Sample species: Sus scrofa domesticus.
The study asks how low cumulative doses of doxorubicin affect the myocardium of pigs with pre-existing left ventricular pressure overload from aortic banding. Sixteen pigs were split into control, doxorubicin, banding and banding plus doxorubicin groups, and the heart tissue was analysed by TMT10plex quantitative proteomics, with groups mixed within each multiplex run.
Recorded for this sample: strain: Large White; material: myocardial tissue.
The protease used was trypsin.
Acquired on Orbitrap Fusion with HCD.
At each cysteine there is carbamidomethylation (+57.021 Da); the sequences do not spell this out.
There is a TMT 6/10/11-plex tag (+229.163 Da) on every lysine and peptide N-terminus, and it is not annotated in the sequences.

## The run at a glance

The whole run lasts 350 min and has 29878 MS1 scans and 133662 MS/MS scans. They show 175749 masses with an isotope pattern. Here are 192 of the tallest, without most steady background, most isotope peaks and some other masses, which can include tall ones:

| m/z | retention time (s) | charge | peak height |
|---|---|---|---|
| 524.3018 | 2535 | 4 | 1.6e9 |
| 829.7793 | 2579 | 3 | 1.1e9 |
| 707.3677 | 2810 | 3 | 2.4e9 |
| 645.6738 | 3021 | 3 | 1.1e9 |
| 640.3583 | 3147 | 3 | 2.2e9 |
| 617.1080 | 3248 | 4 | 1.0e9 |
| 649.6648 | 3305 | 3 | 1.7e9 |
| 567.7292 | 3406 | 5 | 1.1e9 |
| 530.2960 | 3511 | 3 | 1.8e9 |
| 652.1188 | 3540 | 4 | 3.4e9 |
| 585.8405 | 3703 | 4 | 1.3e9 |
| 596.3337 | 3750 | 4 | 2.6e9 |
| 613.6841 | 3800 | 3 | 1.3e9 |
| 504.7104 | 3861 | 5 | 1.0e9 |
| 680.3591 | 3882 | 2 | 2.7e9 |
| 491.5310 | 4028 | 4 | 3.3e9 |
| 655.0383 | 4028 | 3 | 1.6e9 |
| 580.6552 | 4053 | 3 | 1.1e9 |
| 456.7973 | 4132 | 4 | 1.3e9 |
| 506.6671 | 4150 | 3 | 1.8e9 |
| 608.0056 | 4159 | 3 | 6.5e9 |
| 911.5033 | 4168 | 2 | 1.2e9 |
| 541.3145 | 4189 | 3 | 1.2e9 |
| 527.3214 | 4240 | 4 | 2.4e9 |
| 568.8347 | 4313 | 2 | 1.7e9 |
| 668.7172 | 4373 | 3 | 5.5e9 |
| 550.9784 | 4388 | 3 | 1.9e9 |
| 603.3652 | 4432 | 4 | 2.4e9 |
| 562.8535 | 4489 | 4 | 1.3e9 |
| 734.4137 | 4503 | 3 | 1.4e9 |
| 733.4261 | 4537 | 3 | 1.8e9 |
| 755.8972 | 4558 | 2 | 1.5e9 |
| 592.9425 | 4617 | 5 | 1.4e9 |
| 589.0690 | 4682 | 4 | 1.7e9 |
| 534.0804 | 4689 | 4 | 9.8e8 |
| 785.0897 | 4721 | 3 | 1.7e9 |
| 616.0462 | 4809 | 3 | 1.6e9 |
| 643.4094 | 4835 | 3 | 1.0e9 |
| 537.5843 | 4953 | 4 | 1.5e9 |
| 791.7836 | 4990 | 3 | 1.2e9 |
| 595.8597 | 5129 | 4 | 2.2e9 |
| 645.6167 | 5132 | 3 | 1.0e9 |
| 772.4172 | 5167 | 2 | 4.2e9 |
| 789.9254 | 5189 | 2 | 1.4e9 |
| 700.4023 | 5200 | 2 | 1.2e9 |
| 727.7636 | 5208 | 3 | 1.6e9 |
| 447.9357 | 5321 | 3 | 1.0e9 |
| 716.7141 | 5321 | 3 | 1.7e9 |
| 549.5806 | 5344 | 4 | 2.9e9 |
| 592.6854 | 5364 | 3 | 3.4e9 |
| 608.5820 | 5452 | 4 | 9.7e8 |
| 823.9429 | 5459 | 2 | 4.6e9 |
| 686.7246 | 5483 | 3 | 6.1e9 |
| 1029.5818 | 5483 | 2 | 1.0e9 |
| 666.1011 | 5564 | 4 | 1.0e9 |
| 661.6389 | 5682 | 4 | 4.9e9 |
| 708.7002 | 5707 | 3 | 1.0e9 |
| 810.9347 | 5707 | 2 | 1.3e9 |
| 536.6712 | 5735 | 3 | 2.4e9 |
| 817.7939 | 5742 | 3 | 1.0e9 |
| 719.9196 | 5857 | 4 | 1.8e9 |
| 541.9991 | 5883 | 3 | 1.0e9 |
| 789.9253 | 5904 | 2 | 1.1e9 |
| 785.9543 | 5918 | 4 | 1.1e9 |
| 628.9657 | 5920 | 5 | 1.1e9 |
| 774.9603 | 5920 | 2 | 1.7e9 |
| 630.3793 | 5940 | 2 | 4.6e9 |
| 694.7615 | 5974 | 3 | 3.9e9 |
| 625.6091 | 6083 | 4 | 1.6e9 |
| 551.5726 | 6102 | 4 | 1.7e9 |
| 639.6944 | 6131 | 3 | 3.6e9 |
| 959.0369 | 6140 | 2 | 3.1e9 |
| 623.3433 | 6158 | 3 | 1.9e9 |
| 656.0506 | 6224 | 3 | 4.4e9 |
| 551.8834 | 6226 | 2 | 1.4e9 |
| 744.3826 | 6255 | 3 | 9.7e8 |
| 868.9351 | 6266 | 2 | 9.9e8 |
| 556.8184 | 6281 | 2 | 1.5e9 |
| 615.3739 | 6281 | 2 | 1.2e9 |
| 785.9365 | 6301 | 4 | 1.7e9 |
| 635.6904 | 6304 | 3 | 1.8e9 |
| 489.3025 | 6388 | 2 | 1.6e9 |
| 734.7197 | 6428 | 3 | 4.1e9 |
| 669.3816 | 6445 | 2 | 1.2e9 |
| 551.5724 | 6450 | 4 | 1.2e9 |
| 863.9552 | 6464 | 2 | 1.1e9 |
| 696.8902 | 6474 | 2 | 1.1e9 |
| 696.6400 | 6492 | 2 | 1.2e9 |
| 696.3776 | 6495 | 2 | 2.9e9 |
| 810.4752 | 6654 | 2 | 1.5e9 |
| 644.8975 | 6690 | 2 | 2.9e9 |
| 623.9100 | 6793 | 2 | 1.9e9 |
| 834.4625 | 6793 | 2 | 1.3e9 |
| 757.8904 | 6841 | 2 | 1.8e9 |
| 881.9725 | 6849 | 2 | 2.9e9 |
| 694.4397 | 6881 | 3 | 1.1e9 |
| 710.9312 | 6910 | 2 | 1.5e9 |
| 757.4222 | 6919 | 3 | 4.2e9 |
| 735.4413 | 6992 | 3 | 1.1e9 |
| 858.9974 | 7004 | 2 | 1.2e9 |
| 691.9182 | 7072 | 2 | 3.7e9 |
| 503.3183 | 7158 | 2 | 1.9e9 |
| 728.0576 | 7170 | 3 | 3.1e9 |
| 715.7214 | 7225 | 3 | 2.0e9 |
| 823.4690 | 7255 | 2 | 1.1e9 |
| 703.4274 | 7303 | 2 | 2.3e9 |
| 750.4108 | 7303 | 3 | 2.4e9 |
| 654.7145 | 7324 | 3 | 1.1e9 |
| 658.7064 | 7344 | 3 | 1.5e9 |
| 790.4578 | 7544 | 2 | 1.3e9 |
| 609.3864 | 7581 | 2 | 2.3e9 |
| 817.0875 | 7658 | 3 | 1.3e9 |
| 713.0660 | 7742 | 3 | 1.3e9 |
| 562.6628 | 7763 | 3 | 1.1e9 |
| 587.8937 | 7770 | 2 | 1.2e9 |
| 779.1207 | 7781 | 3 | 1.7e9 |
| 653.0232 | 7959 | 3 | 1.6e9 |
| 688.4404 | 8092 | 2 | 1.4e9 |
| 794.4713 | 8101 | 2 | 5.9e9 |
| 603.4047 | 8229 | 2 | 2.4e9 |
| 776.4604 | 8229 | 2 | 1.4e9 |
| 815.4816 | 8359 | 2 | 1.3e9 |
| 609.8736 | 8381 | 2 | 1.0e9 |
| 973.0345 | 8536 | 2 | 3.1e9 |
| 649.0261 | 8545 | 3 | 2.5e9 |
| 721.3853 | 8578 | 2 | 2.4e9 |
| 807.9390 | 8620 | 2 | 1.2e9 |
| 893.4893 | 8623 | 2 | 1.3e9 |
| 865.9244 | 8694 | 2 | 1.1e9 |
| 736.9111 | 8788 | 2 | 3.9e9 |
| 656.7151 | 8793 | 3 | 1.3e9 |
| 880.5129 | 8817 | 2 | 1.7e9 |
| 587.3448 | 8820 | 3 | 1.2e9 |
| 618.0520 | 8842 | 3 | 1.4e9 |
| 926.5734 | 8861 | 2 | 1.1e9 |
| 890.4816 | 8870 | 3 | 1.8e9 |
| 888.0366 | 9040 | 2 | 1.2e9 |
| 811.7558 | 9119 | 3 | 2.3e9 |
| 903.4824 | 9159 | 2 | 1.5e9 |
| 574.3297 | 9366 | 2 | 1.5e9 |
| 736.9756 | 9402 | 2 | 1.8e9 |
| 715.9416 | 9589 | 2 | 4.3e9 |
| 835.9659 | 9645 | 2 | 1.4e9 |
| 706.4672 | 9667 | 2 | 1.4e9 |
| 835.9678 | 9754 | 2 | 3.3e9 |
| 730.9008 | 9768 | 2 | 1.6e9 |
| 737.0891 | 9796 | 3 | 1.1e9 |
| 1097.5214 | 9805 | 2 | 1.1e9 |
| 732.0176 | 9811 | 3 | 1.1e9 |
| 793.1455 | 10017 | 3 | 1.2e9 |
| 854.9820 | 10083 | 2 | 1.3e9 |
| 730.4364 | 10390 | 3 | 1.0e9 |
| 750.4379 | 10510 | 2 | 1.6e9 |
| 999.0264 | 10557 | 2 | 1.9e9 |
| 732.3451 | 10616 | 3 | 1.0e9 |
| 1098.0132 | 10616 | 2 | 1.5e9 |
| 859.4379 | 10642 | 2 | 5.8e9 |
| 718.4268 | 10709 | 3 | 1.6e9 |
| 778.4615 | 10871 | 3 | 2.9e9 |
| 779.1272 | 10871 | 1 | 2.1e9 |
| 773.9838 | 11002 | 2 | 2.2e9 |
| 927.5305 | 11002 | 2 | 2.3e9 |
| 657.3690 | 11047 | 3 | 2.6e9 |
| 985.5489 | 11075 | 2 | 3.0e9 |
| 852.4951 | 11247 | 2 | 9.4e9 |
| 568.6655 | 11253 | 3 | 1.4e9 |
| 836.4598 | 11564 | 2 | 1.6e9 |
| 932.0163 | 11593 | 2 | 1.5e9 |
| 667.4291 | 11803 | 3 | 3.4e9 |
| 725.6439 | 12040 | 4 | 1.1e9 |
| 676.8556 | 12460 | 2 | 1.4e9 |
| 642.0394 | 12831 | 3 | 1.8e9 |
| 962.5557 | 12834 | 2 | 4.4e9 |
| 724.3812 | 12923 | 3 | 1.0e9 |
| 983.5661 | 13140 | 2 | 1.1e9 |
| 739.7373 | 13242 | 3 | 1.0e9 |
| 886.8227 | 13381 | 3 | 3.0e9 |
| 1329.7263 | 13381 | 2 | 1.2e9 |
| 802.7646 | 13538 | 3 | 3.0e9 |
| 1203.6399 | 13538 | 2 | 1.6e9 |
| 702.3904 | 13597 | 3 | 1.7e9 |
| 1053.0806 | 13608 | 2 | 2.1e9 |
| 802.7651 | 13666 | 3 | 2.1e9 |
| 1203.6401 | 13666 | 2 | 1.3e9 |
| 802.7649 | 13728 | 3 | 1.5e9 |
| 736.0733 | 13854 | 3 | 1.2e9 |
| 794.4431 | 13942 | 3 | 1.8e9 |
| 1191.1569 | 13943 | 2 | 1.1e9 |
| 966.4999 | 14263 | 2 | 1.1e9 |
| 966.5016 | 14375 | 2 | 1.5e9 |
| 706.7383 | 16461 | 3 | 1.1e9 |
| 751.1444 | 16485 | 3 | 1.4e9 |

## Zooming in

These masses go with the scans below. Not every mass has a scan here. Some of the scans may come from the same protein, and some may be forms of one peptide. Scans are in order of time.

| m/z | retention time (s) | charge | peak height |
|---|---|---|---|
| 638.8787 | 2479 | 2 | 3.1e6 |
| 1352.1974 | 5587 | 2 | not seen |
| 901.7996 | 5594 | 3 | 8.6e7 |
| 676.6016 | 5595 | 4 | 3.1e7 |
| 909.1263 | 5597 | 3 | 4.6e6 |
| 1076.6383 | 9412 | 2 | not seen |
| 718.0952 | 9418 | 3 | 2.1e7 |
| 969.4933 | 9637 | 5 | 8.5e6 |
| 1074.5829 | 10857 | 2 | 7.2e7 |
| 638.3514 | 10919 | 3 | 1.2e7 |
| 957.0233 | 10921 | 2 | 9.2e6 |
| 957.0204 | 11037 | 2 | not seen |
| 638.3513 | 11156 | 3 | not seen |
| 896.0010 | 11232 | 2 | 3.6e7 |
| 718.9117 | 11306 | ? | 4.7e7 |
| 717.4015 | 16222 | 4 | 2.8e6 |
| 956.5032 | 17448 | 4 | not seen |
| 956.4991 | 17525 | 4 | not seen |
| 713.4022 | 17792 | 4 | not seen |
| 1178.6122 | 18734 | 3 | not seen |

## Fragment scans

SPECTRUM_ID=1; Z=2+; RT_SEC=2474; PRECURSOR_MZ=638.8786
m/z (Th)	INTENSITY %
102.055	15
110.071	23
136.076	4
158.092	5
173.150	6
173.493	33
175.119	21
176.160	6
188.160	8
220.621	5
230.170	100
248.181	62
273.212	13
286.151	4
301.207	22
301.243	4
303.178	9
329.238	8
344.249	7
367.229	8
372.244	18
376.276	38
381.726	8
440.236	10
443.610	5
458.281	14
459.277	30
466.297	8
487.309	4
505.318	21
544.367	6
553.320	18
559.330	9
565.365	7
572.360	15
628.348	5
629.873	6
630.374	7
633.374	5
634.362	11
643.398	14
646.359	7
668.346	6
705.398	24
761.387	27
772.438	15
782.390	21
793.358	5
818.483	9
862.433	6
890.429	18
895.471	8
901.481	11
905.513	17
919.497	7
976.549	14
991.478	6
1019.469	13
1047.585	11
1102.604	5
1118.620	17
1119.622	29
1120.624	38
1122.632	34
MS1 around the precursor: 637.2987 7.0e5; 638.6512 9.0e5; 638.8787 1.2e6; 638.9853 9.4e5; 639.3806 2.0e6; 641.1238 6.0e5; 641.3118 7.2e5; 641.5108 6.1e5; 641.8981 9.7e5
Hits: {"AASIAEEK": "99%"}
Assignments: 376.276 (y1) | 505.318 (y2) | 634.362 (y3) | 705.398 (y4) | 818.483 (y5) | 905.513 (y6) | 976.549 (y7) | 301.207 (b1) | 372.244 (b2) | 459.277 (b3) | 572.360 (b4) | 643.398 (b5) | 772.438 (b6) | 901.481 (b7) | 487.309 (y2-H2O) | 273.212 (a1) | 344.249 (a2) | 544.367 (a4) | 629.873 (precursor-H2O++) | 102.055 (imm. E) | 230.170 (tag ion) | 630.374 (precursor-H2O++ 13C)

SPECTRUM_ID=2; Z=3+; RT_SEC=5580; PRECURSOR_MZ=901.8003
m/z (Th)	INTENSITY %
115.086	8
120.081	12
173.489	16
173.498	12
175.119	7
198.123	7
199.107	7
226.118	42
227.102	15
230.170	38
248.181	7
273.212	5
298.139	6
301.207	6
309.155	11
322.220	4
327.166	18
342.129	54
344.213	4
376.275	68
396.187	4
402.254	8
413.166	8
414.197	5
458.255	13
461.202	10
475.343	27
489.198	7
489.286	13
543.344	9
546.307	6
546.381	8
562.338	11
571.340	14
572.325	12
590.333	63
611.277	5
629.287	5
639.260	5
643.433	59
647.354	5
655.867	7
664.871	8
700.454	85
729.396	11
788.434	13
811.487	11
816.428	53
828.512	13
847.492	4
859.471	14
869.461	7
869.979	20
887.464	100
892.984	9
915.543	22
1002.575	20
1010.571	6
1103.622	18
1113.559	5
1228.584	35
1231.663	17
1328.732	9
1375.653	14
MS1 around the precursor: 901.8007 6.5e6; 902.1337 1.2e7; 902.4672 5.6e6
Hits: {"ATSTPEAPEDFPQTSSQGPAVK": "99%"}
Assignments: 376.275 (y1) | 475.343 (y2) | 546.381 (y3) | 643.433 (y4) | 322.220 (y4++) | 700.454 (y5) | 828.512 (y6) | 915.543 (y7) | 1002.575 (y8) | 1103.622 (y9) | 1328.732 (y11) | 664.871 (y11++) | 301.207 (b1) | 402.254 (b2) | 489.286 (b3) | 590.333 (b4) | 816.428 (b6) | 887.464 (b7) | 1113.559 (b9) | 1228.584 (b10) | 1375.653 (b11) | 811.487 (y6-NH3) | 655.867 (y11-H2O++) | 729.396 (y12-H2O++) | 572.325 (b4-H2O) | 869.461 (b7-H2O) | 273.212 (a1) | 562.338 (a4) | 788.434 (a6) | 859.471 (a7) | 198.123 (internal PQ-CO) | 199.107 (internal TP) | 226.118 (internal PQ) | 227.102 (internal PE) | 298.139 (internal PEA) | 309.155 (internal PQT-H2O) | 327.166 (internal PQT) | 342.129 (internal PED) | 413.166 (internal APED) | 414.197 (internal PQTS) | 489.198 (internal PEDF) | 629.287 (internal PQTSSQ) | 639.260 (internal PEAPED) | 120.081 (imm. F) | 230.170 (tag ion)

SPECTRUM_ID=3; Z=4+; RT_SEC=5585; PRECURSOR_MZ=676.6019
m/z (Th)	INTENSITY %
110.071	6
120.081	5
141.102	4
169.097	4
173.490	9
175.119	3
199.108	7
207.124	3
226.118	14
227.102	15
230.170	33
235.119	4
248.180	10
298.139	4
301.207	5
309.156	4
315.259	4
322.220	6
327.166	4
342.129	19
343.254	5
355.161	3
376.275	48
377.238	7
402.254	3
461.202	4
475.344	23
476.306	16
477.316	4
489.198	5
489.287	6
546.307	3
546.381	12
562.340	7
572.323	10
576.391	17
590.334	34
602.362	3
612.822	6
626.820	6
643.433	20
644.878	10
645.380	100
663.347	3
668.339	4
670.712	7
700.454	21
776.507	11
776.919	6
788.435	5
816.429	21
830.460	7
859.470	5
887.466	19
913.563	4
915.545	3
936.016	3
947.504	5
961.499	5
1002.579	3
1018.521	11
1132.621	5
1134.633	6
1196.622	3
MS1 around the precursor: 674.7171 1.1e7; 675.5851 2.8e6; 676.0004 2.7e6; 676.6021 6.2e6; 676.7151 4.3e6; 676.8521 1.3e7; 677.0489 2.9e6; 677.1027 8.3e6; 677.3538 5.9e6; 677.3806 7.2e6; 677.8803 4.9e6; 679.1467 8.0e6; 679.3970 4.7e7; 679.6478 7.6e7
Same neutral mass as scan 2, at another charge and at about the same time. The peaks in common include scan 2's y1, y2, y3, y4, y4++, y5, y7 and y8.
Hits: {"ATSTPEAPEDFPQTSSQGPAVK": "99%"}
Assignments: 376.275 (y1) | 475.344 (y2) | 546.381 (y3) | 643.433 (y4) | 322.220 (y4++) | 700.454 (y5) | 915.545 (y7) | 1002.579 (y8) | 301.207 (b1) | 402.254 (b2) | 489.287 (b3) | 590.334 (b4) | 816.429 (b6) | 887.466 (b7) | 572.323 (b4-H2O) | 562.340 (a4) | 788.435 (a6) | 859.470 (a7) | 226.118 (internal GPA) | 298.139 (internal PEA) | 309.156 (internal PQT-H2O) | 327.166 (internal PQT) | 342.129 (internal PED) | 489.198 (internal PEDF) | 120.081 (imm. F) | 230.170 (tag ion)
Looks chimeric with: FVPQEMGPHTVTVK (3+, m/z 676.72): 476.306 (b2) | 576.391 (y3) | 776.507 (y5) | 830.460 (b5) | 913.563 (y6) | 961.499 (b6) | 1018.521 (b7)

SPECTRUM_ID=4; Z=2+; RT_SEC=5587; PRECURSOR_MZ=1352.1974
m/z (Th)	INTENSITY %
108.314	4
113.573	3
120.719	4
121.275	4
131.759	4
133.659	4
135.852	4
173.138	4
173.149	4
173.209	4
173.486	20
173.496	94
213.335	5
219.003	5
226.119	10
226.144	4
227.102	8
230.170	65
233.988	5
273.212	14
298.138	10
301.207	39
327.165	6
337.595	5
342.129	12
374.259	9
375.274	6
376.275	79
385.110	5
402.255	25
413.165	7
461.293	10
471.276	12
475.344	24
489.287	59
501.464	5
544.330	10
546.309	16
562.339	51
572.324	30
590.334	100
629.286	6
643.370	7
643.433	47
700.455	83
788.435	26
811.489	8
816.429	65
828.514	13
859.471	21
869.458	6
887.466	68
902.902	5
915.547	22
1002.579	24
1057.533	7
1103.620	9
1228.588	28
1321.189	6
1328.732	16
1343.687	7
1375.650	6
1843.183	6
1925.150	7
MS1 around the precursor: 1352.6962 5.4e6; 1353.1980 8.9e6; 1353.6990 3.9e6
Same neutral mass as scan 2, at another charge and at about the same time. Recurring here: scan 2's y2, y4, y5, y6, y7, y8, y9 and y11.
Hits: {"ATSTPEAPEDFPQTSSQGPAVK": "99%"}
Assignments: 376.275 (y1) | 475.344 (y2) | 643.433 (y4) | 700.455 (y5) | 828.514 (y6) | 915.547 (y7) | 1002.579 (y8) | 1103.620 (y9) | 1328.732 (y11) | 1057.533 (y18++) | 301.207 (b1) | 402.255 (b2) | 489.287 (b3) | 590.334 (b4) | 816.429 (b6) | 887.466 (b7) | 1228.588 (b10) | 1375.650 (b11) | 811.489 (y6-NH3) | 471.276 (b3-H2O) | 572.324 (b4-H2O) | 869.458 (b7-H2O) | 273.212 (a1) | 374.259 (a2) | 461.293 (a3) | 562.339 (a4) | 788.435 (a6) | 859.471 (a7) | 1343.687 (precursor-NH3++) | 226.119 (internal PQ) | 227.102 (internal PE) | 298.138 (internal PEA) | 327.165 (internal PQT) | 342.129 (internal PED) | 413.165 (internal APED) | 629.286 (internal PQTSSQ) | 230.170 (tag ion)

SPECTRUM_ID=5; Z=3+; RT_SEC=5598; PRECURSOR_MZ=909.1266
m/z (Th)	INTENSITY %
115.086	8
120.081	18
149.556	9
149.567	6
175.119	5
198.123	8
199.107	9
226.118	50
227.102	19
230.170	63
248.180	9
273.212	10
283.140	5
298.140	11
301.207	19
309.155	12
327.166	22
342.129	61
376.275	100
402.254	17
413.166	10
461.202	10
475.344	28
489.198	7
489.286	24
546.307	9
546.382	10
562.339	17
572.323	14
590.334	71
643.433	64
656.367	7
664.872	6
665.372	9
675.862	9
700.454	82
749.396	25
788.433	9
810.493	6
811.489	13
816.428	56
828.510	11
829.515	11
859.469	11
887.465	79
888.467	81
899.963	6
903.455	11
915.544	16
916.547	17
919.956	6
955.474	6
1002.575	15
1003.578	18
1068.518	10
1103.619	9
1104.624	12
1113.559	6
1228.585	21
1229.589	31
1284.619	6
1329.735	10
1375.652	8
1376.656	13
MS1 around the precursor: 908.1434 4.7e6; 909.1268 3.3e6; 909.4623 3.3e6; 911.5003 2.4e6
Hits: no confident match

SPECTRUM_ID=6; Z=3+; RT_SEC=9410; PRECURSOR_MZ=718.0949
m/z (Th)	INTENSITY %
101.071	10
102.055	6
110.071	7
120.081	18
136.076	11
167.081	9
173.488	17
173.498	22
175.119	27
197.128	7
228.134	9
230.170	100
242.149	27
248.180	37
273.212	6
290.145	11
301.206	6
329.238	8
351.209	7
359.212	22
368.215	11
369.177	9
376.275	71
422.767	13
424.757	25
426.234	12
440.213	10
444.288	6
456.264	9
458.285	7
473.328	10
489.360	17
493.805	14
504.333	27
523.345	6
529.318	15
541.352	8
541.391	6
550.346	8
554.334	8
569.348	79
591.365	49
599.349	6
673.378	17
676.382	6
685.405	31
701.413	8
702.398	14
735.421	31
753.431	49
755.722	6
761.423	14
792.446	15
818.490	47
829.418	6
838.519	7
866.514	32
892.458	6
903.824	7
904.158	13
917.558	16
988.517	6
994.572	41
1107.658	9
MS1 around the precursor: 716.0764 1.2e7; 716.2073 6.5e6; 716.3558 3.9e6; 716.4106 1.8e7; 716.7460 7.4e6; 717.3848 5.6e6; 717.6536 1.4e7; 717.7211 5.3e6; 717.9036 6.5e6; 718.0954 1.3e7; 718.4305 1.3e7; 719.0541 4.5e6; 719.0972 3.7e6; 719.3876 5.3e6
Hits: {"EPLPSLQLQVVQSQK": "99%"}
Assignments: 376.275 (y1) | 504.333 (y2) | 591.365 (y3) | 818.490 (y5) | 917.558 (y6) | 359.212 (b1) | 456.264 (b2) | 569.348 (b3) | 753.431 (b5) | 866.514 (b6) | 994.572 (b7) | 1107.658 (b8) | 701.413 (y4-H2O) | 702.398 (y4-NH3) | 351.209 (y4-H2O++) | 735.421 (b5-H2O) | 541.352 (a3) | 838.519 (a6) | 228.134 (internal QV) | 242.149 (internal LQ) | 426.234 (internal PSLQ) | 101.071 (imm. Q) | 102.055 (imm. E) | 230.170 (tag ion)

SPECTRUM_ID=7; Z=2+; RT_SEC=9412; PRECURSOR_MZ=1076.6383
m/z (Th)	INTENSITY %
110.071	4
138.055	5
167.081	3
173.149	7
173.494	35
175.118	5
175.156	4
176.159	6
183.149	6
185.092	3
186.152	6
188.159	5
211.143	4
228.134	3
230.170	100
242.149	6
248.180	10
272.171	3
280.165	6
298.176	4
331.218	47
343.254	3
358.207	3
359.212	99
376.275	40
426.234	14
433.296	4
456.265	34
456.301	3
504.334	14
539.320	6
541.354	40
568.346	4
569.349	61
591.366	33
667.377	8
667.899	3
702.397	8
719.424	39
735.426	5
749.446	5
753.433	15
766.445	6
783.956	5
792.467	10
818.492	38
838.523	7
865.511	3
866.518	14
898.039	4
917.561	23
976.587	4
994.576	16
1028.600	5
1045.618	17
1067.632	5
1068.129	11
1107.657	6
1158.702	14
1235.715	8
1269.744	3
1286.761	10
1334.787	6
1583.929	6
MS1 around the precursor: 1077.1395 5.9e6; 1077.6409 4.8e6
Same neutral mass as scan 6, at another charge and at about the same time. Shared peaks include scan 6's b6, b7, b8, y1, y2, y3, y5 and y6.
Hits: {"EPLPSLQLQVVQSQK": "99%"}
Assignments: 376.275 (y1) | 504.334 (y2) | 591.366 (y3) | 719.424 (y4) | 818.492 (y5) | 917.561 (y6) | 1045.618 (y7) | 1158.702 (y8) | 1286.761 (y9) | 1583.929 (y12) | 792.467 (y12++) | 359.212 (b1) | 456.265 (b2) | 569.349 (b3) | 753.433 (b5) | 866.518 (b6) | 994.576 (b7) | 1107.657 (b8) | 1235.715 (b9) | 1334.787 (b10) | 702.397 (y4-NH3) | 1028.600 (y7-NH3) | 1269.744 (y9-NH3) | 783.956 (y12-NH3++) | 735.426 (b5-H2O) | 331.218 (a1) | 541.354 (a3) | 838.523 (a6) | 1067.632 (precursor-H2O++) | 1068.129 (precursor-NH3++) | 167.081 (internal PS-H2O) | 183.149 (internal PL-CO) | 185.092 (internal PS) | 211.143 (internal PL) | 228.134 (internal QV) | 242.149 (internal LQ) | 280.165 (internal LPS-H2O) | 298.176 (internal LPS) | 426.234 (internal PSLQ) | 539.320 (internal PSLQL) | 667.377 (internal PSLQLQ) | 230.170 (tag ion)

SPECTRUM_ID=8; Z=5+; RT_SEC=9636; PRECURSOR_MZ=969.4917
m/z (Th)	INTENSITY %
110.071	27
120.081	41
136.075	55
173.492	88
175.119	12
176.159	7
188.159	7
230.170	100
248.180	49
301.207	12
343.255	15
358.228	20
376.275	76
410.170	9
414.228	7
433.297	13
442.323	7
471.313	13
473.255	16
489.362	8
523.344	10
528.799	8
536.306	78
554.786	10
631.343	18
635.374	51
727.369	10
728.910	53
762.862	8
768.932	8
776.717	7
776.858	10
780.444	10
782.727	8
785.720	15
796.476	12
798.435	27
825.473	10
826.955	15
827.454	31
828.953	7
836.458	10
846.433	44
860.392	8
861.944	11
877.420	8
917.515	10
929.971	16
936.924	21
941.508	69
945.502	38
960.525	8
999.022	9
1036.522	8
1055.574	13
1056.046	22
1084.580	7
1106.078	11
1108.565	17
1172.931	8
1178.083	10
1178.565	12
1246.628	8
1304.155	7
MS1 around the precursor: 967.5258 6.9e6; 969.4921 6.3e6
Hits: {"QLCTNVYYTVIHHPDGSGTFIVNDPQKEDSGLYVCK at M+1": "55%", "QLCTNVYYTVIHHPDGSGTFIVN[+0.9840]DPQKEDSGLYVCK": "35%"}
A deamidated peptide is hard to tell from a heavier isotope of the unmodified one.
Assignments for the leading candidate: 376.275 (y1) | 536.306 (y2) | 635.374 (y3) | 798.435 (y4) | 1055.574 (y7) | 828.953 (y10++) | 941.508 (y12++) | 999.022 (y13++) | 1056.046 (y14++) | 358.228 (b1) | 471.313 (b2) | 631.343 (b3) | 846.433 (b5) | 945.502 (b6) | 1108.565 (b7) | 929.971 (b13++) | 1178.083 (b19-H2O++) | 1178.565 (b19-NH3++) | 110.071 (imm. H) | 120.081 (imm. F) | 136.075 (imm. Y) | 230.170 (tag ion)

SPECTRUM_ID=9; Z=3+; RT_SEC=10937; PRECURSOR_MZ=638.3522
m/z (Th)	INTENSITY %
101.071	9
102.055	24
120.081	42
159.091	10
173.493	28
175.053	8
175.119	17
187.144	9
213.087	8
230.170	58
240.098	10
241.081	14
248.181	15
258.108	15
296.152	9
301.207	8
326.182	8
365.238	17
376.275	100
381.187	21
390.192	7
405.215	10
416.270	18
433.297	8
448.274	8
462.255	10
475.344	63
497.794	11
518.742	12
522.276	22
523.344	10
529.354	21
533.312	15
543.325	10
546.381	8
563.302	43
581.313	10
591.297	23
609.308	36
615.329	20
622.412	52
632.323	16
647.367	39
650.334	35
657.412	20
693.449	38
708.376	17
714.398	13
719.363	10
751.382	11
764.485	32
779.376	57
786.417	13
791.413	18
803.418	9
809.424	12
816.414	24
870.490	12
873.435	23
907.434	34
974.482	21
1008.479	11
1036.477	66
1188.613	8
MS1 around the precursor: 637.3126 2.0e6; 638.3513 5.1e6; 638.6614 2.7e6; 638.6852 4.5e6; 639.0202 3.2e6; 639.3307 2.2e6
Hits: {"AFDSEQEIAAFVK": "99%"}
Assignments: 376.275 (y1) | 475.344 (y2) | 622.412 (y3) | 693.449 (y4) | 764.485 (y5) | 301.207 (b1) | 448.274 (b2) | 563.302 (b3) | 650.334 (b4) | 779.376 (b5) | 907.434 (b6) | 1036.477 (b7) | 632.323 (b4-H2O) | 751.382 (a5) | 1008.479 (a7) | 240.098 (internal EQ-H2O) | 258.108 (internal EQ) | 101.071 (imm. Q) | 102.055 (imm. E) | 120.081 (imm. F) | 230.170 (tag ion)

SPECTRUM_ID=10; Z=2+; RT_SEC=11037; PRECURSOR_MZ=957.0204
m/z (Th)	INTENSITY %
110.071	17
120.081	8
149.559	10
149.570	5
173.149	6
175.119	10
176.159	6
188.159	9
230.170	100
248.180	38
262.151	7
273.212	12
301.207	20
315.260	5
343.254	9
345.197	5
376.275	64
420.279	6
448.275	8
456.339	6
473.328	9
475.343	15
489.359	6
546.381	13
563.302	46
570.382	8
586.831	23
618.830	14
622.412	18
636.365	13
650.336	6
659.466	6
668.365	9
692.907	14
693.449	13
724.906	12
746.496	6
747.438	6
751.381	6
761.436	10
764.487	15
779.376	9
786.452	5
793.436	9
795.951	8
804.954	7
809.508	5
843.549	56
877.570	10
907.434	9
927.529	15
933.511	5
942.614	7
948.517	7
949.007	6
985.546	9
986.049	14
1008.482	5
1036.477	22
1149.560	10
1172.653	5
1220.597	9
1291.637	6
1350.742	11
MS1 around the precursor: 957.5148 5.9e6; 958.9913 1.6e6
The same neutral mass as scan 9, at another charge, but 2 min later. The peaks in common include that scan's b5, b6, b7, y1, y2, y3, y4 and y5.
Hits: {"AFDSEQEIAAFVK": "99%"}
Assignments: 376.275 (y1) | 475.343 (y2) | 622.412 (y3) | 693.449 (y4) | 764.487 (y5) | 877.570 (y6) | 1350.742 (y10) | 301.207 (b1) | 448.275 (b2) | 563.302 (b3) | 650.336 (b4) | 779.376 (b5) | 907.434 (b6) | 1036.477 (b7) | 1149.560 (b8) | 1220.597 (b9) | 1291.637 (b10) | 273.212 (a1) | 420.279 (a2) | 751.381 (a5) | 1008.482 (a7) | 948.517 (precursor-NH3++) | 120.081 (imm. F) | 230.170 (tag ion)

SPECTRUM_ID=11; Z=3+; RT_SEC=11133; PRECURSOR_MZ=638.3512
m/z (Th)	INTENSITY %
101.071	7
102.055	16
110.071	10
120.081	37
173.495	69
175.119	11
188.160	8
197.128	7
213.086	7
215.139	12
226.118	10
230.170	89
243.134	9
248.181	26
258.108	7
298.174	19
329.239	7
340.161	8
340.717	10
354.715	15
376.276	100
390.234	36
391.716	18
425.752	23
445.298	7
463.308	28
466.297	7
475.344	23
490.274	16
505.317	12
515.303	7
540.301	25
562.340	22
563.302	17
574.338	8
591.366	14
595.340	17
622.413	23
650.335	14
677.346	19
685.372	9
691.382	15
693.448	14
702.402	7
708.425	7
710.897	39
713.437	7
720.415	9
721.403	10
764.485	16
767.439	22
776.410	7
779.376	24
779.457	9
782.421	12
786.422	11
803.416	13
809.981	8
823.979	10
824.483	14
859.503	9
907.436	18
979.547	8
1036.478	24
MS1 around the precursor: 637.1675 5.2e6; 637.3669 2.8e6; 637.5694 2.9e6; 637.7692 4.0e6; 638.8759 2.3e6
The same precursor as scan 9, but 3 min later. Shared peaks include that scan's b5, b6, b7, y1, y2, y3, y4 and y5.
Hits: {"AFDSEQEIAAFVK": "99%"}
Assignments: 376.276 (y1) | 475.344 (y2) | 622.413 (y3) | 693.448 (y4) | 764.485 (y5) | 563.302 (b3) | 650.335 (b4) | 779.376 (b5) | 907.436 (b6) | 1036.478 (b7) | 101.071 (imm. Q) | 102.055 (imm. E) | 120.081 (imm. F) | 230.170 (tag ion)

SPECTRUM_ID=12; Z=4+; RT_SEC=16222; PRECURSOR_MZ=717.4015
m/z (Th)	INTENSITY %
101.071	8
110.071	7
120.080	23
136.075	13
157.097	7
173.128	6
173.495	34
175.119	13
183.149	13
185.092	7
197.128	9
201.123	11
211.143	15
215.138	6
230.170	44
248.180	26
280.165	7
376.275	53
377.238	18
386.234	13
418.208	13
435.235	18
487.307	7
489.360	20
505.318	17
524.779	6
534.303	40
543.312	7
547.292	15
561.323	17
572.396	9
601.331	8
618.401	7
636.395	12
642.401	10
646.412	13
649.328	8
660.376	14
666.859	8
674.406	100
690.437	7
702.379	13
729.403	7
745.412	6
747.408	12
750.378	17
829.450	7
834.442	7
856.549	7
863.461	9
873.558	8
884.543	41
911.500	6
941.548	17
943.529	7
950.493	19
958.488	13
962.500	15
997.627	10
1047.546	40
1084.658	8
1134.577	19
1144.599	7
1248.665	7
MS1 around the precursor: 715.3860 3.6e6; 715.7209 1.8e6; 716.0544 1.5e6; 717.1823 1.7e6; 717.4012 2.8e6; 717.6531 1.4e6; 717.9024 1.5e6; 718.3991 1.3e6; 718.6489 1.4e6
Hits: {"TSELSSQVTVVAEQLQSTIM[+15.9949]LK": "90%"}
Assignments: 376.275 (y1) | 489.360 (y2) | 636.395 (y3) | 547.292 (b3) | 660.376 (b4) | 747.408 (b5) | 834.442 (b6) | 962.500 (b7) | 572.396 (y3-CH4SO) | 873.558 (y6-CH4SO) | 745.412 (y11-NH3++) | 729.403 (b5-H2O) | 1144.599 (b9-H2O) | 101.071 (imm. Q) | 230.170 (tag ion)

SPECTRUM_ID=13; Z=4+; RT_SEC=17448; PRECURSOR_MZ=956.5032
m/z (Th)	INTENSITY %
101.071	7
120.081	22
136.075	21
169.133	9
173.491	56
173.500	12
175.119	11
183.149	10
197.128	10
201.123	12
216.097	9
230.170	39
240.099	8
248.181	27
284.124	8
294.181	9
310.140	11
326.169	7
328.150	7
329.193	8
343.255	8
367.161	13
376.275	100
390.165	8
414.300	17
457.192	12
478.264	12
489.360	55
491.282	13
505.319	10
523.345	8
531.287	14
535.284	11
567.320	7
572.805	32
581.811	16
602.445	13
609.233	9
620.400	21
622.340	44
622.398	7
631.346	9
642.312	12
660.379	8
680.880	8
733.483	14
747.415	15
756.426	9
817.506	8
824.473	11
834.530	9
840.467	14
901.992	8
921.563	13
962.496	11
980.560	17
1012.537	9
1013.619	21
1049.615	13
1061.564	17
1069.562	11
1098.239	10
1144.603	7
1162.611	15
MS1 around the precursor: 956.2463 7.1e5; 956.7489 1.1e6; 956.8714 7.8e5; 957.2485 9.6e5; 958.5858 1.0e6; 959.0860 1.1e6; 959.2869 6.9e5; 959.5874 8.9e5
Hits: {"TSELSSQVTVVAEQLQSTIM[+15.9949]LKQDMPAPEST": "25%", "TSELSSQVTVVAEQLQSTIMLKQDM[+15.9949]PAPEST": "25%", "something else": "50%"}
Same sequence; the site is what is uncertain.
Assignments for the leading candidate: 660.379 (b4) | 962.496 (b7) | 1061.564 (b8) | 1162.611 (b9) | 1144.603 (b9-H2O) | 101.071 (imm. Q) | 230.170 (tag ion)

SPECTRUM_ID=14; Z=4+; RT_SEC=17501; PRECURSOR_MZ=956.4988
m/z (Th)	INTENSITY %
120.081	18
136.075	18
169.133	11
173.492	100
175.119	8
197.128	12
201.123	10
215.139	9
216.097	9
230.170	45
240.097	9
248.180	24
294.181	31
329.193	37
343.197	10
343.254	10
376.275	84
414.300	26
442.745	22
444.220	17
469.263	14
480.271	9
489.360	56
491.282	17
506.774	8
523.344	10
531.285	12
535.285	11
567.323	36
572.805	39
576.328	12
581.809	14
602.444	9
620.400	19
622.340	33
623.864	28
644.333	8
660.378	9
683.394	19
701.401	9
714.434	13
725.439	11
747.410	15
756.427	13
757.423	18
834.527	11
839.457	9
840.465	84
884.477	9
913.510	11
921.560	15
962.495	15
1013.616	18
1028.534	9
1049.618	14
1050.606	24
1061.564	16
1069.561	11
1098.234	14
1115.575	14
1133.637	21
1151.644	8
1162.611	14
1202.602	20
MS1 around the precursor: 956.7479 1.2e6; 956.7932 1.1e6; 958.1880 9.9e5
Hits: {"TSELSSQVTVVAEQLQSTIM[+15.9949]LKQDMPAPEST": "25%", "TSELSSQVTVVAEQLQSTIMLKQDM[+15.9949]PAPEST": "25%", "something else": "50%"}
Same sequence; the site is what is uncertain.
Assignments for the leading candidate: 660.378 (b4) | 747.410 (b5) | 962.495 (b7) | 1061.564 (b8) | 1162.611 (b9) | 230.170 (tag ion)

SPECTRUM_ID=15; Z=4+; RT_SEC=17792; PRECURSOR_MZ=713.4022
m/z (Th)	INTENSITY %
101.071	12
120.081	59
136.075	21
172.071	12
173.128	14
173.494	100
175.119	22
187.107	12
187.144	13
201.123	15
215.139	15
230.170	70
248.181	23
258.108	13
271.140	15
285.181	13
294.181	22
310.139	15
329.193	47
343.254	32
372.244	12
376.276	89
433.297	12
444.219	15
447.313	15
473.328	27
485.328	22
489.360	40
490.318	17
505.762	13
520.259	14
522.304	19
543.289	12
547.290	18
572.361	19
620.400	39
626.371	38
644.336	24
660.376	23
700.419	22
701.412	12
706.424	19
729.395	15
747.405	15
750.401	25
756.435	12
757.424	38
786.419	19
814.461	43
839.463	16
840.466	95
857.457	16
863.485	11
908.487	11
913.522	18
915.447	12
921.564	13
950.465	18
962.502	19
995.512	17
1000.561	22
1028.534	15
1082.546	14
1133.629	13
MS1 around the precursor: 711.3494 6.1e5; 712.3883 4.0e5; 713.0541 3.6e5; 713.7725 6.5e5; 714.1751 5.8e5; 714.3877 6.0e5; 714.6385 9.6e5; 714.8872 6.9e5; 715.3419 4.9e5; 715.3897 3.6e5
Relative to scan 12, this peptide measures about 16.00 Da lighter. Recurring here: that scan's b3, b4, b5, b7, y1 and y2. Shifted by that mass: scan 12's y3 to 620.400.
Hits: {"TSELSSQVTVVAEQLQSTIMLK": "90%"}
Assignments: 376.276 (y1) | 489.360 (y2) | 620.400 (y3) | 921.564 (y6) | 547.290 (b3) | 660.376 (b4) | 747.405 (b5) | 962.502 (b7) | 1000.561 (y16-NH3++) | 729.395 (b5-H2O) | 101.071 (imm. Q) | 230.170 (tag ion)

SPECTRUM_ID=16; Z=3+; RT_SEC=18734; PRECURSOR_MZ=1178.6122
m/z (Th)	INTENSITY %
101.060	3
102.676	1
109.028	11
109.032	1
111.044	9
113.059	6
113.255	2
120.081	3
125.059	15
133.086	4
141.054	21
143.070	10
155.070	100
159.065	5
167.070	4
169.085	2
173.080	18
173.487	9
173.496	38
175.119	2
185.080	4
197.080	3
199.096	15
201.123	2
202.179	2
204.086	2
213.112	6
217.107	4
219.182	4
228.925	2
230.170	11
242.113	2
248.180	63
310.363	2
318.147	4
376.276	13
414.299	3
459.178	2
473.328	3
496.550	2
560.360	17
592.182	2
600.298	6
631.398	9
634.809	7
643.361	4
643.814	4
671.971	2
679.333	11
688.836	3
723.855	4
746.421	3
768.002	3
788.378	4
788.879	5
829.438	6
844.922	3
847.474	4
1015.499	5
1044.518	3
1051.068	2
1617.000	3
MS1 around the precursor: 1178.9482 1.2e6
Hits: {"AENVWGETTSAAELLVLLEDTDVTDAPSK at M+1": "90%"}
Assignments: 376.276 (y1) | 560.360 (y3) | 631.398 (y4) | 746.421 (y5) | 847.474 (y6) | 643.361 (b4) | 829.438 (b5) | 1015.499 (b7) | 230.170 (tag ion)

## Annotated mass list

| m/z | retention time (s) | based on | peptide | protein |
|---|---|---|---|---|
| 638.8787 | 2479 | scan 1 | AASIAEEK | Titin (A0A8D1CN76) |
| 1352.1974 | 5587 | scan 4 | ATSTPEAPEDFPQTSSQGPAVK | Titin (A0A8D1CN76) |
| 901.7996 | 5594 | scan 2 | ATSTPEAPEDFPQTSSQGPAVK | Titin (A0A8D1CN76) |
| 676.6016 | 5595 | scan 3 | ATSTPEAPEDFPQTSSQGPAVK | Titin (A0A8D1CN76) |
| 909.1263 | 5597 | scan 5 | not assigned | - |
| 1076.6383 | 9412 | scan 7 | EPLPSLQLQVVQSQK | Titin (A0A8D1CN76) |
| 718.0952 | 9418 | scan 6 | EPLPSLQLQVVQSQK | Titin (A0A8D1CN76) |
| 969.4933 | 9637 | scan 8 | QLCTNVYYTVIHHPDGSGTFIVNDPQKEDSGLYVCK at M+1 (uncertain) | Titin (A0A8D1CN76) |
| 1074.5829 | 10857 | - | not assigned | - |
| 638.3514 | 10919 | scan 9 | AFDSEQEIAAFVK | Titin (A0A8D1CN76) |
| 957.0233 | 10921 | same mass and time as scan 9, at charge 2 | AFDSEQEIAAFVK | Titin (A0A8D1CN76) |
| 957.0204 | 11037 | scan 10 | AFDSEQEIAAFVK | Titin (A0A8D1CN76) |
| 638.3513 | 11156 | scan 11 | AFDSEQEIAAFVK | Titin (A0A8D1CN76) |
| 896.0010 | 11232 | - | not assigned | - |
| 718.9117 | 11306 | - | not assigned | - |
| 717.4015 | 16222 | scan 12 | TSELSSQVTVVAEQLQSTIM[+15.9949]LK | Titin (A0A8D1CN76) |
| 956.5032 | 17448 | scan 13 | TSELSSQVTVVAEQLQSTIM[+15.9949]LKQDMPAPEST (only a guess) | Titin (A0A8D1CN76), if the peptide is right |
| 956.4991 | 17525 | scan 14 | TSELSSQVTVVAEQLQSTIM[+15.9949]LKQDMPAPEST (only a guess) | Titin (A0A8D1CN76), if the peptide is right |
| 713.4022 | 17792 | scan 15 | TSELSSQVTVVAEQLQSTIMLK | Titin (A0A8D1CN76) |
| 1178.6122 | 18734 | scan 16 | AENVWGETTSAAELLVLLEDTDVTDAPSK at M+1 | Titin (A0A8D1CN76) |

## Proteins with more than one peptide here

- Scans 1, 2, 3, 4, 6, 7, 8, 9, 10, 11, 12, 15 and 16: 7 peptides of Titin (A0A8D1CN76). These scans cover residues 3720-3819, 3825-3832, 3843-3864 and 3890-3904 of its 27023 residues. Scans 13 and 14 may belong here too.